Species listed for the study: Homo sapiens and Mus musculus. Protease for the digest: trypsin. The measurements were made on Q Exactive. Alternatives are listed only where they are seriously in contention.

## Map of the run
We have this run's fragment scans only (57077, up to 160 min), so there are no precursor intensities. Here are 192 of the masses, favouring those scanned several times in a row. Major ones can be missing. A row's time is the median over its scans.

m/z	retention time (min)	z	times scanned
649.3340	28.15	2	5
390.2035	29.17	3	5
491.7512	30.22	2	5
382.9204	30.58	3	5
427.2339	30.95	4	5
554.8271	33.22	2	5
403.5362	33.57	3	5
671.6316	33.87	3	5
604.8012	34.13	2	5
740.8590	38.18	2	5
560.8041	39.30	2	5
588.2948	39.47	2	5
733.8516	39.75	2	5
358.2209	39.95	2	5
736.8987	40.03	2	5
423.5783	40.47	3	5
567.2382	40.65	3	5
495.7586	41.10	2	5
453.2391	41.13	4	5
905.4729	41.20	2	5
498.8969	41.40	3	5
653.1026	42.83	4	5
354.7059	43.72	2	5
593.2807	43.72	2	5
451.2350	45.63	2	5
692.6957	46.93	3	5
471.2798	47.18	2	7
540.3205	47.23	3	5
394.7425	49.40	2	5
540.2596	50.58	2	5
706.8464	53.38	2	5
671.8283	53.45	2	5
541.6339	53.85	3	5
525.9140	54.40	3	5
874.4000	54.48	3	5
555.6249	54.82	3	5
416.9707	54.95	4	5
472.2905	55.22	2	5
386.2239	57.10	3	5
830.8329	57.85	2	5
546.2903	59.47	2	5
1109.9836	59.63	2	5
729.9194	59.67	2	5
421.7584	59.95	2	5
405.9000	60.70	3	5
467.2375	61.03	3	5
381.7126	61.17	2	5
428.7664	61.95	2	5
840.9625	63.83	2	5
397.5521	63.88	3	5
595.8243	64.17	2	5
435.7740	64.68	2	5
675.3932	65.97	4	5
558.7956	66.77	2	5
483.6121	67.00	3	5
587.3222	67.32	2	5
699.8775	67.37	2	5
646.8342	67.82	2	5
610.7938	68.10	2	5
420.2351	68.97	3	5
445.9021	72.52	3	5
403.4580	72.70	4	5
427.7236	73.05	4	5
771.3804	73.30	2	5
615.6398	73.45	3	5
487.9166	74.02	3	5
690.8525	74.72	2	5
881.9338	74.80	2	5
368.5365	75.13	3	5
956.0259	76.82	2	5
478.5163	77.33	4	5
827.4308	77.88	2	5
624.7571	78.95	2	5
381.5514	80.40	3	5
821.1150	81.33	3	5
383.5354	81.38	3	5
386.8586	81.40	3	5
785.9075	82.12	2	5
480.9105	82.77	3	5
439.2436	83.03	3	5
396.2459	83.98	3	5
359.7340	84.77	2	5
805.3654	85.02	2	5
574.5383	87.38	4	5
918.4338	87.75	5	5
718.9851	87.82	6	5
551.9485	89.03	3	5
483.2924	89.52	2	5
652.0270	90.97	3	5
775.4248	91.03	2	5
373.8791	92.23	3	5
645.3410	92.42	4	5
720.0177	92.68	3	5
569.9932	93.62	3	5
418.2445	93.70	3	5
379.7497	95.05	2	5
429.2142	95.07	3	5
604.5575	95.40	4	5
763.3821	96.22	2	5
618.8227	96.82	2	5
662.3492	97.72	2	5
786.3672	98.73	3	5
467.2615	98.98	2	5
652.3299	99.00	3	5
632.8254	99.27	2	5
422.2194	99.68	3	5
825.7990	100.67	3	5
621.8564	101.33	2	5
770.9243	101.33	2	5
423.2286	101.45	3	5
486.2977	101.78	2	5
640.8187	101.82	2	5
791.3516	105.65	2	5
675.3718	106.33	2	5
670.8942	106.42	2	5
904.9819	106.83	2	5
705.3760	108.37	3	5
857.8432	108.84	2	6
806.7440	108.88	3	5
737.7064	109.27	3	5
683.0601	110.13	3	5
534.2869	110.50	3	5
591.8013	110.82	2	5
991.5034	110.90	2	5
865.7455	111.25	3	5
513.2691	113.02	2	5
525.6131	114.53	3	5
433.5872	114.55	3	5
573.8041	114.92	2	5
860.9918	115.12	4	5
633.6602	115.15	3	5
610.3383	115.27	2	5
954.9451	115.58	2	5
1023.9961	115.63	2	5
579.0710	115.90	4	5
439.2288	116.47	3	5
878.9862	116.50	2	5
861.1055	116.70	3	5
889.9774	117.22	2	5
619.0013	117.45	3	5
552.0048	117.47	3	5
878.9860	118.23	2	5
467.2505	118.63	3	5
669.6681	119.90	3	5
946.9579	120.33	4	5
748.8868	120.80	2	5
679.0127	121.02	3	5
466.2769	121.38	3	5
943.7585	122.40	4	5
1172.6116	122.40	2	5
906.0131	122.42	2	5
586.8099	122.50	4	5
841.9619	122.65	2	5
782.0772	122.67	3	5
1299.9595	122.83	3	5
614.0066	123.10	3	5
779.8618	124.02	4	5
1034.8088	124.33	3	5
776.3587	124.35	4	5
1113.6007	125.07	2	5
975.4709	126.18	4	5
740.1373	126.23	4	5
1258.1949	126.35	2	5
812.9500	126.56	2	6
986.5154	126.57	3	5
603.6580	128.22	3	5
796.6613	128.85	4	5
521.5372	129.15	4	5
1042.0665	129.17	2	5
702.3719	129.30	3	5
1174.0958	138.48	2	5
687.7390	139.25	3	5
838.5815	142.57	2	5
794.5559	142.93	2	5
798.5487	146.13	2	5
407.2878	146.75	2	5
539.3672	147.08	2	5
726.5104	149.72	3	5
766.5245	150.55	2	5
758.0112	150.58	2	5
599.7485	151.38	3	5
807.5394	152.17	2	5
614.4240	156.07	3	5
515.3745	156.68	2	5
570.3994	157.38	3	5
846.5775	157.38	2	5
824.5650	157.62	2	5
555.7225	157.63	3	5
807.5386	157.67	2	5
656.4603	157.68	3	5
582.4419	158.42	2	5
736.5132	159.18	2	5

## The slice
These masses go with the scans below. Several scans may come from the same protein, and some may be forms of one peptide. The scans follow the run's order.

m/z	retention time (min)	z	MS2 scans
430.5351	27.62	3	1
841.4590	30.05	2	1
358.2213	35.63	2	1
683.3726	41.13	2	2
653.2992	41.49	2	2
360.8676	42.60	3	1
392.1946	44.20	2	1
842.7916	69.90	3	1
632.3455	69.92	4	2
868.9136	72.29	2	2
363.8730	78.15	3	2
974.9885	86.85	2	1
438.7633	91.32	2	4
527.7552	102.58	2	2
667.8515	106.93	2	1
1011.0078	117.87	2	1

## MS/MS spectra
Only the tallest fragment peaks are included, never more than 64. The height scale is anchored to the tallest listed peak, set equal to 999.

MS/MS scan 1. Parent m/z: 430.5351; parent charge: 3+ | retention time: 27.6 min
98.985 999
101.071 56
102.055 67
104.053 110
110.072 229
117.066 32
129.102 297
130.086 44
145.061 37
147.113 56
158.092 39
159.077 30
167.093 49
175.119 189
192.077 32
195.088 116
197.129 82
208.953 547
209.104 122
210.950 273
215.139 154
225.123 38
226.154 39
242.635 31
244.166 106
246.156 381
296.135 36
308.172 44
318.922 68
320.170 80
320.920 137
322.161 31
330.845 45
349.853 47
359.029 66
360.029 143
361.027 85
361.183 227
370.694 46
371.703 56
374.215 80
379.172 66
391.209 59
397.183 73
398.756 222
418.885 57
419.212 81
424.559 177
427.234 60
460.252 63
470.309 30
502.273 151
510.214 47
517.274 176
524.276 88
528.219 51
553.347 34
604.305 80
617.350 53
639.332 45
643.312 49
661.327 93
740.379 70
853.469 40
First choice: AHSTMTGSGVDAR, very strong
Peak identities: {"104.053": "M immonium", "110.072": "H immonium", "158.092": "y1-17", "175.119": "y1", "209.104": "b2", "246.156": "y2", "296.135": "b3", "322.161": "y7-18(2+)", "361.183": "y3", "379.172": "b4-18", "397.183": "b4", "460.252": "y4", "510.214": "b5-18", "517.274": "y5", "528.219": "b5", "604.305": "y6", "643.312": "y7-18", "661.327": "y7"}
Probable co-eluting peptide: ELGHLTHQQAR (3+), giving y3 374.215, y4 502.273, y5 639.332, y6 740.379, y7 853.469

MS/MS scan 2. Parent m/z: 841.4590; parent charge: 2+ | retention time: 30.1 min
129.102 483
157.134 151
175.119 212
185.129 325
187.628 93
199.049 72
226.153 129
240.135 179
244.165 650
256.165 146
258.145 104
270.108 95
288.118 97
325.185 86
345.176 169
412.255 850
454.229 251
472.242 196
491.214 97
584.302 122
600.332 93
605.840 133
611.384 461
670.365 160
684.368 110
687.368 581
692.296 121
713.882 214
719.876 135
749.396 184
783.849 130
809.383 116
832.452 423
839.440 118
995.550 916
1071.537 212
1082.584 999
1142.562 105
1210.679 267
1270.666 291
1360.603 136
First choice: ALASEKSPTADAKPAPK, very strong
Peak identities: {"129.102": "y1-18", "157.134": "a2", "185.129": "b2", "226.153": "y2-18", "240.135": "internal EK-18", "244.165": "y2", "256.165": "b3", "258.145": "internal EK", "270.108": "internal ASE-18", "288.118": "internal ASE", "325.185": "b4-18", "345.176": "internal SEK", "412.255": "y4", "454.229": "b5-18", "472.242": "b5", "584.302": "internal PTADAK", "600.332": "b6", "605.840": "y12(2+)", "611.384": "y6", "670.365": "y13(2+)", "684.368": "b14(2+)", "687.368": "b7", "713.882": "y14(2+)", "719.876": "b15(2+)", "749.396": "y15(2+)", "832.452": "p-18(2+)", "995.550": "y10", "1071.537": "b11", "1082.584": "y11", "1142.562": "b12", "1210.679": "y12", "1270.666": "b13"}

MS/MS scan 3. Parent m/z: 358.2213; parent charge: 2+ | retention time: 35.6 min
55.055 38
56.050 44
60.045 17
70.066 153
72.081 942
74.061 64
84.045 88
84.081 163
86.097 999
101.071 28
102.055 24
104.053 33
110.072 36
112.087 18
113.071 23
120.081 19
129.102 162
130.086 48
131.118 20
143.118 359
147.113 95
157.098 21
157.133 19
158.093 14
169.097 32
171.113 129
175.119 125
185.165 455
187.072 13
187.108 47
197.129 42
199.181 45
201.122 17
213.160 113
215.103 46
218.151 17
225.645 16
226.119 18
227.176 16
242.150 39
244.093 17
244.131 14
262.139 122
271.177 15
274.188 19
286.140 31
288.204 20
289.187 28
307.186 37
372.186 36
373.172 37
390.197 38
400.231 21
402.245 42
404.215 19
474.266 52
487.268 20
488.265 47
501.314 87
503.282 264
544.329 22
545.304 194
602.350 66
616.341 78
First choice: LVVDAAK, very strong
Peak identities: {"72.081": "V immonium", "84.081": "K-17 immonium", "86.097": "L/I immonium", "129.102": "y1-18", "130.086": "y1-17", "147.113": "y1", "185.165": "a2", "187.072": "internal DA", "187.108": "internal VD-28", "201.122": "y2-17", "213.160": "b2", "215.103": "internal VD", "218.151": "y2", "271.177": "y3-18", "286.140": "internal VDA", "289.187": "y3", "404.215": "y4", "503.282": "y5", "602.350": "y6"}

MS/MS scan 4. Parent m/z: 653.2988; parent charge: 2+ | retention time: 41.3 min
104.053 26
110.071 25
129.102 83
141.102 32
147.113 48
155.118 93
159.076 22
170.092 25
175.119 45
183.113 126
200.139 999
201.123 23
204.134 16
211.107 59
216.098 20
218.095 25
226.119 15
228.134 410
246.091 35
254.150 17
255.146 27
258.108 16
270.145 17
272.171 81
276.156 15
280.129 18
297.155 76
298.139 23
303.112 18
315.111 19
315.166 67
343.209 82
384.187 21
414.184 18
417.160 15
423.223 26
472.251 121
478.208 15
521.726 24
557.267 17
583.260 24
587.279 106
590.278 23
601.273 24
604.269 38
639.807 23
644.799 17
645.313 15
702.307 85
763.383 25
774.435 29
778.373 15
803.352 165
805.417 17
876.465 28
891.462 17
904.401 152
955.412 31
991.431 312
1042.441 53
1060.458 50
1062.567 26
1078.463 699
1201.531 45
First choice: NLSSTTDDEAPR, very strong
Peak identities: {"175.119": "y1", "183.113": "internal LS-18", "200.139": "a2", "201.123": "internal LS", "211.107": "b2-17", "228.134": "b2", "255.146": "y2-17", "272.171": "y2", "297.155": "b3-18", "298.139": "b3-17", "315.166": "b3", "343.209": "y3", "384.187": "b4-18", "472.251": "y4", "587.279": "y5", "702.307": "y6", "803.352": "y7", "904.401": "y8", "991.431": "y9", "1060.458": "y10-18", "1078.463": "y10"}

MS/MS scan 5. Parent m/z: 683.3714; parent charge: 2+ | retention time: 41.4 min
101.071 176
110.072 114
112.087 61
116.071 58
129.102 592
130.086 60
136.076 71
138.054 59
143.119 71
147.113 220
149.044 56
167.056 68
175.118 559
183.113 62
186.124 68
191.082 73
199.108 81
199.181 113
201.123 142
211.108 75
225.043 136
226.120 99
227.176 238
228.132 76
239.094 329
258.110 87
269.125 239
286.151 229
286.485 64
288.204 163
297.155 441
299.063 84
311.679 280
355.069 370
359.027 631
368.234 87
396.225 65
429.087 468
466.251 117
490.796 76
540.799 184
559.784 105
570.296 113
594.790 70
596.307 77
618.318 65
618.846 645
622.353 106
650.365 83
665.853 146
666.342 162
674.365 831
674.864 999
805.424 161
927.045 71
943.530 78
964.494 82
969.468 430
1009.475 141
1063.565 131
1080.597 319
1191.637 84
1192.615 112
First choice: ERHGNVASLVQR, very strong
Peak identities: {"101.071": "Q immonium", "110.072": "H immonium", "112.087": "R-17 immonium", "175.118": "y1", "269.125": "b2-17", "286.151": "b2", "540.799": "y10(2+)", "596.307": "b11(2+)", "618.846": "y11(2+)", "674.365": "p-18(2+)", "674.864": "p-17(2+)", "943.530": "y9", "964.494": "b9", "1063.565": "b10", "1080.597": "y10", "1191.637": "b11"}

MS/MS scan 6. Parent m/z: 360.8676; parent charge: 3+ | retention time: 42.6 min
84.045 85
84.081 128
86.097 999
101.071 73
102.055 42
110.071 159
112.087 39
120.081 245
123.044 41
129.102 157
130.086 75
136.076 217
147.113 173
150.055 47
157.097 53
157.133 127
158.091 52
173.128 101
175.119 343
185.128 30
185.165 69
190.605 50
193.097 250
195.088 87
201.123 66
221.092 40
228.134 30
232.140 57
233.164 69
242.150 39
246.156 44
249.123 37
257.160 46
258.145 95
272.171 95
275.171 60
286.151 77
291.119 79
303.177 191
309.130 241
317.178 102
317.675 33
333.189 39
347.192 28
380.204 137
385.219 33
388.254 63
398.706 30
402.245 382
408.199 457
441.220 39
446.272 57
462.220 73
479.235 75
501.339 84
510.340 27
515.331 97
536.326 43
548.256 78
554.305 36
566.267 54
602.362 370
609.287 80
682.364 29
First choice: HGNVASLVQR, very strong
Peak identities: {"84.045": "Q-17 immonium", "86.097": "L/I immonium", "101.071": "Q immonium", "110.071": "H immonium", "112.087": "R-17 immonium", "158.091": "y1-17", "173.128": "internal SL-28", "175.119": "y1", "195.088": "b2", "201.123": "internal SL", "228.134": "internal VQ", "258.145": "internal VAS", "286.151": "y2-17", "291.119": "b3-18", "303.177": "y2", "309.130": "b3", "380.204": "a4", "385.219": "y3-17", "402.245": "y3", "408.199": "b4", "479.235": "b5", "515.331": "y4", "548.256": "b6-18", "566.267": "b6", "602.362": "y5"}

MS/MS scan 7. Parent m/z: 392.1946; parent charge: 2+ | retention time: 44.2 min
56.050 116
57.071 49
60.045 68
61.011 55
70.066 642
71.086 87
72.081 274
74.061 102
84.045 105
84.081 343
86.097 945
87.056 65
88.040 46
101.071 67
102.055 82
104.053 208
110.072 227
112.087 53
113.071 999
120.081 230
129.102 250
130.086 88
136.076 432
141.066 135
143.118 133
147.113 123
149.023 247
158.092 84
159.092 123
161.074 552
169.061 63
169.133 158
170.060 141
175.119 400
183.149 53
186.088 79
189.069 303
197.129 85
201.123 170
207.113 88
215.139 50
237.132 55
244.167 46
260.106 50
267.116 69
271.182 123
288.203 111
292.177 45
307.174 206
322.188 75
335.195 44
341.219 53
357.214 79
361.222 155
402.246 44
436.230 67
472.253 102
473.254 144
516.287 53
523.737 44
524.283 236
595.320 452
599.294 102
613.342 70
First choice: GMAYSVR, strong
Peak identities: {"60.045": "S immonium", "72.081": "V immonium", "104.053": "M immonium", "112.087": "R-17 immonium", "136.076": "Y immonium", "158.092": "y1-17", "161.074": "a2", "175.119": "y1", "189.069": "b2", "260.106": "b3", "361.222": "y3", "524.283": "y4", "595.320": "y5"}

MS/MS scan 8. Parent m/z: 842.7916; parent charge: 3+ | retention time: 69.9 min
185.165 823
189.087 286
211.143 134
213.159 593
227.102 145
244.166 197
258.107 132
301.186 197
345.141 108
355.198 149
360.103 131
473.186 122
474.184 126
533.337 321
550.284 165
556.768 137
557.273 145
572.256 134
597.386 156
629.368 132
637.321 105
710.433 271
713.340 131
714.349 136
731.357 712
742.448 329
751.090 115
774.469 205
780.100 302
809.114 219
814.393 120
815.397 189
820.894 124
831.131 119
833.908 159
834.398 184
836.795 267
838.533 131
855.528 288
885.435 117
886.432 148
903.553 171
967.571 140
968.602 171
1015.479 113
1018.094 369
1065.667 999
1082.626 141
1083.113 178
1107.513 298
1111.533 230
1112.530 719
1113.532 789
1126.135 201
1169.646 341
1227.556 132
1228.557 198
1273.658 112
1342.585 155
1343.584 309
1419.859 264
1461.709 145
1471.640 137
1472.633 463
First choice: TSSSETEEKKPEKPLILQSLGPK, very strong
Peak identities: {"189.087": "b2", "211.143": "internal PL", "227.102": "internal PE", "244.166": "y2", "258.107": "b3-18", "301.186": "y3", "345.141": "b4-18", "355.198": "internal KPE", "474.184": "b5-18", "533.337": "y10(2+)", "597.386": "y11(2+)", "629.368": "y6", "710.433": "y13(2+)", "731.357": "b13(2+)", "742.448": "y7", "751.090": "y20(3+)", "780.100": "y21(3+)", "809.114": "y22(3+)", "836.795": "p-18(3+)", "838.533": "y15(2+)", "855.528": "y8", "967.571": "y17(2+)", "1018.094": "y18(2+)", "1065.667": "y10", "1082.626": "y19(2+)", "1107.513": "b10", "1126.135": "y20(2+)", "1169.646": "y21(2+)", "1419.859": "y13", "1461.709": "b13"}

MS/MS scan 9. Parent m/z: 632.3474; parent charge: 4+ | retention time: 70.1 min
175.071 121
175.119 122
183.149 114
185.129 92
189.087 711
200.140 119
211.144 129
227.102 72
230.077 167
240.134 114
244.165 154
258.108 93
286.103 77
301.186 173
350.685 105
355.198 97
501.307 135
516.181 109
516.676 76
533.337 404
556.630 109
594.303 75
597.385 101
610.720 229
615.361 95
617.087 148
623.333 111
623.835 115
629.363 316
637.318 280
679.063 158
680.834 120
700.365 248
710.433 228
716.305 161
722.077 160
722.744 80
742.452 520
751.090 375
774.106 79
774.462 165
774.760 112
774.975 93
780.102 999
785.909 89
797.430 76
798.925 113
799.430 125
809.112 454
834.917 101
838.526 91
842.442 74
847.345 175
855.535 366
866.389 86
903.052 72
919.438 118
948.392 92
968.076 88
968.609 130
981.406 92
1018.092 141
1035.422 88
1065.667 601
Same neutral mass as scan 8, at another charge and at about the same time. Shared peaks include that scan's y10(2+), y11(2+), y13(2+), y15(2+), y18(2+), y20(3+), y21(3+) and y22(3+).
First choice: TSSSETEEKKPEKPLILQSLGPK, very strong
Peak identities: {"175.071": "internal SS", "183.149": "internal PL-28", "189.087": "b2", "211.144": "internal PL", "227.102": "internal PE", "244.165": "y2", "258.108": "b3-18", "301.186": "y3", "355.198": "internal KPE", "501.307": "y5", "533.337": "y10(2+)", "597.385": "y11(2+)", "629.363": "y6", "679.063": "y18(3+)", "710.433": "y13(2+)", "722.077": "y19(3+)", "742.452": "y7", "751.090": "y20(3+)", "780.102": "y21(3+)", "809.112": "y22(3+)", "838.526": "y15(2+)", "855.535": "y8", "903.052": "y16(2+)", "968.609": "y9", "1018.092": "y18(2+)", "1065.667": "y10"}

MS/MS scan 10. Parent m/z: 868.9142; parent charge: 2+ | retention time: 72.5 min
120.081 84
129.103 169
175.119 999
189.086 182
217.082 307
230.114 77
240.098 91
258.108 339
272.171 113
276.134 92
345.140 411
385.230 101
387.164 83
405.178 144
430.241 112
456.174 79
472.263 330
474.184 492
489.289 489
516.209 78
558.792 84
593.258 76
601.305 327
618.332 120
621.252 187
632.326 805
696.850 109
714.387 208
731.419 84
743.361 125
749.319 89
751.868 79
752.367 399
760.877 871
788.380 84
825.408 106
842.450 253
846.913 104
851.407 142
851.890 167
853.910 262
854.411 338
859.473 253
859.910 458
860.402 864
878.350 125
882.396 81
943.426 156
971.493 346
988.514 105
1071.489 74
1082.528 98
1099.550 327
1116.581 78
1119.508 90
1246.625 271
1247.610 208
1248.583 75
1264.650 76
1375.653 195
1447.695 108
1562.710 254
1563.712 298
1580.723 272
First choice: SEQEFQEQLESARR, very strong
Peak identities: {"120.081": "F immonium", "175.119": "y1", "189.086": "a2", "217.082": "b2", "230.114": "internal EQ-28", "240.098": "internal EQ-18", "258.108": "internal EQ", "276.134": "internal FQ", "345.140": "b3", "385.230": "y3-17", "387.164": "internal QEF-18", "405.178": "internal QEF", "430.241": "y7(2+)", "456.174": "b4-18", "472.263": "y4-17", "474.184": "b4", "489.289": "y4", "558.792": "y9(2+)", "593.258": "a5", "601.305": "y5-17", "618.332": "y5", "621.252": "b5", "632.326": "y10(2+)", "696.850": "y11(2+)", "714.387": "y6-17", "731.419": "y6", "749.319": "b6", "751.868": "y12-18(2+)", "752.367": "y12-17(2+)", "760.877": "y12(2+)", "825.408": "y13(2+)", "842.450": "y7-17", "859.473": "y7", "859.910": "p-18(2+)", "860.402": "p-17(2+)", "878.350": "b7", "971.493": "y8-17", "988.514": "y8", "1099.550": "y9-17", "1116.581": "y9", "1119.508": "b9", "1246.625": "y10-17", "1375.653": "y11-17", "1562.710": "b13", "1563.712": "b13 isotope"}

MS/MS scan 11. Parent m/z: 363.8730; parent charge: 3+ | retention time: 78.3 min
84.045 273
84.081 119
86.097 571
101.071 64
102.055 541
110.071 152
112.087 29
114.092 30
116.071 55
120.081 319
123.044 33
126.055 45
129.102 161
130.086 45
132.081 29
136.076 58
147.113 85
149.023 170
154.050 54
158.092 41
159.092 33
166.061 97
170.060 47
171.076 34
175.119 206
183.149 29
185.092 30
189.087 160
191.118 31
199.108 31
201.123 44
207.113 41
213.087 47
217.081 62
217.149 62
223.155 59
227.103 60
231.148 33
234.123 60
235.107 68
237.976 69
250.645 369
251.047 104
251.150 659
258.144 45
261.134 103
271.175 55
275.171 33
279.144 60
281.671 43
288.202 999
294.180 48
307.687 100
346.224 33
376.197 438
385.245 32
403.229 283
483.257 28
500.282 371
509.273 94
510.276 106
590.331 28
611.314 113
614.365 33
First choice: IHIPEPDLR, very strong
Peak identities: {"84.045": "E-18 immonium", "86.097": "L/I immonium", "102.055": "E immonium", "110.071": "H immonium", "112.087": "R-17 immonium", "158.092": "y1-17", "175.119": "y1", "185.092": "internal PD-28", "199.108": "internal PE-28", "213.087": "internal PD", "223.155": "a2", "227.103": "internal PE", "231.148": "b4(2+)", "250.645": "y4(2+)", "251.150": "b2", "271.175": "y2-17", "288.202": "y2", "346.224": "b3-18", "403.229": "y3", "483.257": "y4-17", "500.282": "y4", "590.331": "b5", "611.314": "y5-18"}

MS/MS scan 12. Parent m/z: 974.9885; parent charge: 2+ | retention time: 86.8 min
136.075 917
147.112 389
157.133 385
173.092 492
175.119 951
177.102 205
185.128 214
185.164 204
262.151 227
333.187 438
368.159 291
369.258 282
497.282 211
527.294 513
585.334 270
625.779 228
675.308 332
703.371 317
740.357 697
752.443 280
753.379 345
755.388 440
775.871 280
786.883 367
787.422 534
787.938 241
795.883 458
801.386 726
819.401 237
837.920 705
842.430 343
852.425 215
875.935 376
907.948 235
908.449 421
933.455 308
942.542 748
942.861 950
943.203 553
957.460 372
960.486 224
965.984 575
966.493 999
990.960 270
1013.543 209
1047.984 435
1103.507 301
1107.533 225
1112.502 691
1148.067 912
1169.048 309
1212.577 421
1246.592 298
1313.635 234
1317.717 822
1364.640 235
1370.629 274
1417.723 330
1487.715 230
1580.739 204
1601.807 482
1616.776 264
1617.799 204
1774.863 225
First choice: IVRSEQEFQEQLESAR, very strong
Peak identities: {"175.119": "y1", "185.164": "a2", "333.187": "y3", "369.258": "b3", "585.334": "b5", "703.371": "y6", "842.430": "b7", "852.425": "b14(2+)", "960.486": "y8", "965.984": "p-18(2+)", "966.493": "p-17(2+)", "1107.533": "y9", "1246.592": "b10", "1364.640": "y11", "1580.739": "y13", "1616.776": "b13", "1774.863": "b15"}

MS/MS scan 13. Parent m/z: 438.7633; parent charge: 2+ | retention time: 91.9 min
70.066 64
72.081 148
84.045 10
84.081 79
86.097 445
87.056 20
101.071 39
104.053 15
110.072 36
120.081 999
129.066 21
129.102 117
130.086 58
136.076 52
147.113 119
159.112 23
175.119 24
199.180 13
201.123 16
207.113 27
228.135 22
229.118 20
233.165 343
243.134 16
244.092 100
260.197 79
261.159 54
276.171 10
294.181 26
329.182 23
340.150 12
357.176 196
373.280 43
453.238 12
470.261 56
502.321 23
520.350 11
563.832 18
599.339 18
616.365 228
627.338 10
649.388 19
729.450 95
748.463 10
First choice: GAVEIIFK, strong
Peak identities: {"72.081": "V immonium", "84.045": "E-18 immonium", "84.081": "K-17 immonium", "86.097": "L/I immonium", "101.071": "a2", "120.081": "F immonium", "129.066": "b2", "129.102": "y1-18", "130.086": "y1-17", "147.113": "y1", "201.123": "internal VE-28", "228.135": "b3", "229.118": "internal VE", "243.134": "internal EI", "276.171": "y2-18", "294.181": "y2", "329.182": "a4", "357.176": "b4", "470.261": "b5", "520.350": "y4", "649.388": "y5", "748.463": "y6"}
Probable co-eluting peptide: FLNELIK (2+), giving y2 260.197, b2 261.159, y3 373.280, y4 502.321, y5 616.365, y6 729.450

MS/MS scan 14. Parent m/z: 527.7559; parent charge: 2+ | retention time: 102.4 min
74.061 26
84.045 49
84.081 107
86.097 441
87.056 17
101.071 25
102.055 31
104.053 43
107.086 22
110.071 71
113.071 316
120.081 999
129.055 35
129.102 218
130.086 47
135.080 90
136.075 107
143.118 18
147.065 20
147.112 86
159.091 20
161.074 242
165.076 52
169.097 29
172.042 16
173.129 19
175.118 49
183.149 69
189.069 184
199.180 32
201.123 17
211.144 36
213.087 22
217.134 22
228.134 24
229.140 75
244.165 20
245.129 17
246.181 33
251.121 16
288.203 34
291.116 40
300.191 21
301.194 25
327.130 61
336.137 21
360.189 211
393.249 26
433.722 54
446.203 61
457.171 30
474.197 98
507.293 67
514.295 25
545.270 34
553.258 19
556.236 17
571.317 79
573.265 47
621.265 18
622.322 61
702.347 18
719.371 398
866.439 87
First choice: GMFPDNFVK, very strong
Peak identities: {"84.081": "K-17 immonium", "87.056": "N immonium", "104.053": "M immonium", "120.081": "F immonium", "129.102": "y1-18", "130.086": "y1-17", "147.112": "y1", "161.074": "a2", "189.069": "b2", "213.087": "internal PD", "217.134": "internal FP-28", "245.129": "internal FP", "246.181": "y2", "327.130": "internal PDN", "336.137": "b3", "360.189": "y6(2+)", "393.249": "y3", "433.722": "y7(2+)", "474.197": "internal FPDN", "507.293": "y4", "573.265": "internal PDNFV", "622.322": "y5", "702.347": "y6-17", "719.371": "y6", "866.439": "y7"}

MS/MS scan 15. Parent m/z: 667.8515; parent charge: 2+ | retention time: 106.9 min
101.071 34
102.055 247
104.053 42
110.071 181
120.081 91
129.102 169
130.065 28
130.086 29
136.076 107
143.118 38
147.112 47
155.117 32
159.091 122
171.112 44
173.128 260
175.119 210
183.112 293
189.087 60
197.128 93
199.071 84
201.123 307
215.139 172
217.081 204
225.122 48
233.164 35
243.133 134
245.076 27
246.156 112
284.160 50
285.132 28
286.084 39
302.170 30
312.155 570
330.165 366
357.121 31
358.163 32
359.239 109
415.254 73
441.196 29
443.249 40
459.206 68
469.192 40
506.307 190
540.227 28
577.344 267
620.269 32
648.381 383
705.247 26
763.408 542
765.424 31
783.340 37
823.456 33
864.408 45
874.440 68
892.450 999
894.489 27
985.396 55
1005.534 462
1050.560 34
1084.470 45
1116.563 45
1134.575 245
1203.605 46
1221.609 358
First choice: ISEIEDAAFLAR, very strong
Peak identities: {"102.055": "E immonium", "120.081": "F immonium", "173.128": "a2", "175.119": "y1", "183.112": "b2-18", "189.087": "internal SE-28", "199.071": "internal SE-18", "201.123": "b2", "215.139": "internal EI-28", "217.081": "internal SE", "225.122": "internal EI-18", "243.133": "internal EI", "245.076": "internal ED", "246.156": "y2", "302.170": "a3", "312.155": "b3-18", "330.165": "b3", "358.163": "internal IED", "359.239": "y3", "415.254": "a4", "443.249": "b4", "459.206": "internal SEIE", "506.307": "y4", "577.344": "y5", "648.381": "y6", "763.408": "y7", "874.440": "y8-18", "892.450": "y8", "1005.534": "y9", "1116.563": "y10-18", "1134.575": "y10", "1203.605": "y11-18", "1221.609": "y11"}

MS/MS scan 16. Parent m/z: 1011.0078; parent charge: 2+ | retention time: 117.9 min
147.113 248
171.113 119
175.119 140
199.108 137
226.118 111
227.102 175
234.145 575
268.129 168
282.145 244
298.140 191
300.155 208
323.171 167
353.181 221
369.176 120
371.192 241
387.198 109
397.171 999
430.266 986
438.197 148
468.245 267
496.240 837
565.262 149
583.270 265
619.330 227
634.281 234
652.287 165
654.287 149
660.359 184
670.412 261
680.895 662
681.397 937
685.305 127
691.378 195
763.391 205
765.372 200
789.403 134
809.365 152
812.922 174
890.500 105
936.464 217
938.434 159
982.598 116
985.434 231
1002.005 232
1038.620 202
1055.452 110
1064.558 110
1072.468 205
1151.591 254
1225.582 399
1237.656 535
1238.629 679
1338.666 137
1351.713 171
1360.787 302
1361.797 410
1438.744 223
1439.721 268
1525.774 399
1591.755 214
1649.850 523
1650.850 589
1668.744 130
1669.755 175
First choice: IN(-nh3)GEVSSISSKFETEPVSK, moderate
Peak identities: {"147.113": "y1", "199.108": "internal EP-28", "227.102": "internal EP", "234.145": "y2", "268.129": "b3", "369.176": "a4", "397.171": "b4", "430.266": "y4", "468.245": "a5", "496.240": "b5", "565.262": "b6-18", "583.270": "b6", "652.287": "b7-18", "660.359": "y6", "763.391": "y14(2+)", "765.372": "b8-18", "789.403": "y7", "812.922": "y15(2+)", "936.464": "y8", "1002.005": "p-18(2+)", "1064.558": "y9", "1151.591": "y10", "1238.629": "y11", "1351.713": "y12", "1438.744": "y13", "1525.774": "y14", "1591.755": "b15"}

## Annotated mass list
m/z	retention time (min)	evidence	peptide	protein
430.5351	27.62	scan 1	AHSTMTGSGVDAR	ATG9A
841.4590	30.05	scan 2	ALASEKSPTADAKPAPK	LAD1
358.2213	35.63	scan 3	LVVDAAK	ACAP2
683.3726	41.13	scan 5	ERHGNVASLVQR	CD2AP
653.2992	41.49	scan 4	NLSSTTDDEAPR	LAD1
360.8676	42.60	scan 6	HGNVASLVQR	CD2AP
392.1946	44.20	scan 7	GMAYSVR	RCL1
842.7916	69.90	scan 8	TSSSETEEKKPEKPLILQSLGPK	CD2AP
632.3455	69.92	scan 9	TSSSETEEKKPEKPLILQSLGPK	CD2AP
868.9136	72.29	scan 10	SEQEFQEQLESARR	MCCC1
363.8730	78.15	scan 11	IHIPEPDLR	FOXK1
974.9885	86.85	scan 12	IVRSEQEFQEQLESAR	MCCC1
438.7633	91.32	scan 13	GAVEIIFK	PCCB
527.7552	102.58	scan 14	GMFPDNFVK	CD2AP
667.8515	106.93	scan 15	ISEIEDAAFLAR	ERLIN1 (or a close relative)
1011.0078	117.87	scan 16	IN(-nh3)GEVSSISSKFETEPVSK (uncertain)	CD2AP, if the peptide is right

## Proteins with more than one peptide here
- Scans 2 and 4: 2 peptides of Ladinin-1 (LAD1, O00515). These scans cover residues 36-47 and 266-282 of its 517 residues.
- Scans 5, 6, 8, 9 and 14: 4 peptides of CD2-associated protein (CD2AP, Q9Y5K6). These scans cover residues 47-55, 73-84 and 231-253 of its 639 residues. Scan 16 may belong here too.
- Scans 10 and 12: 2 peptides of Methylcrotonoyl-CoA carboxylase subunit alpha, mitochondrial (MCCC1, Q96RQ3). These scans cover residues 217-233 of its 725 residues.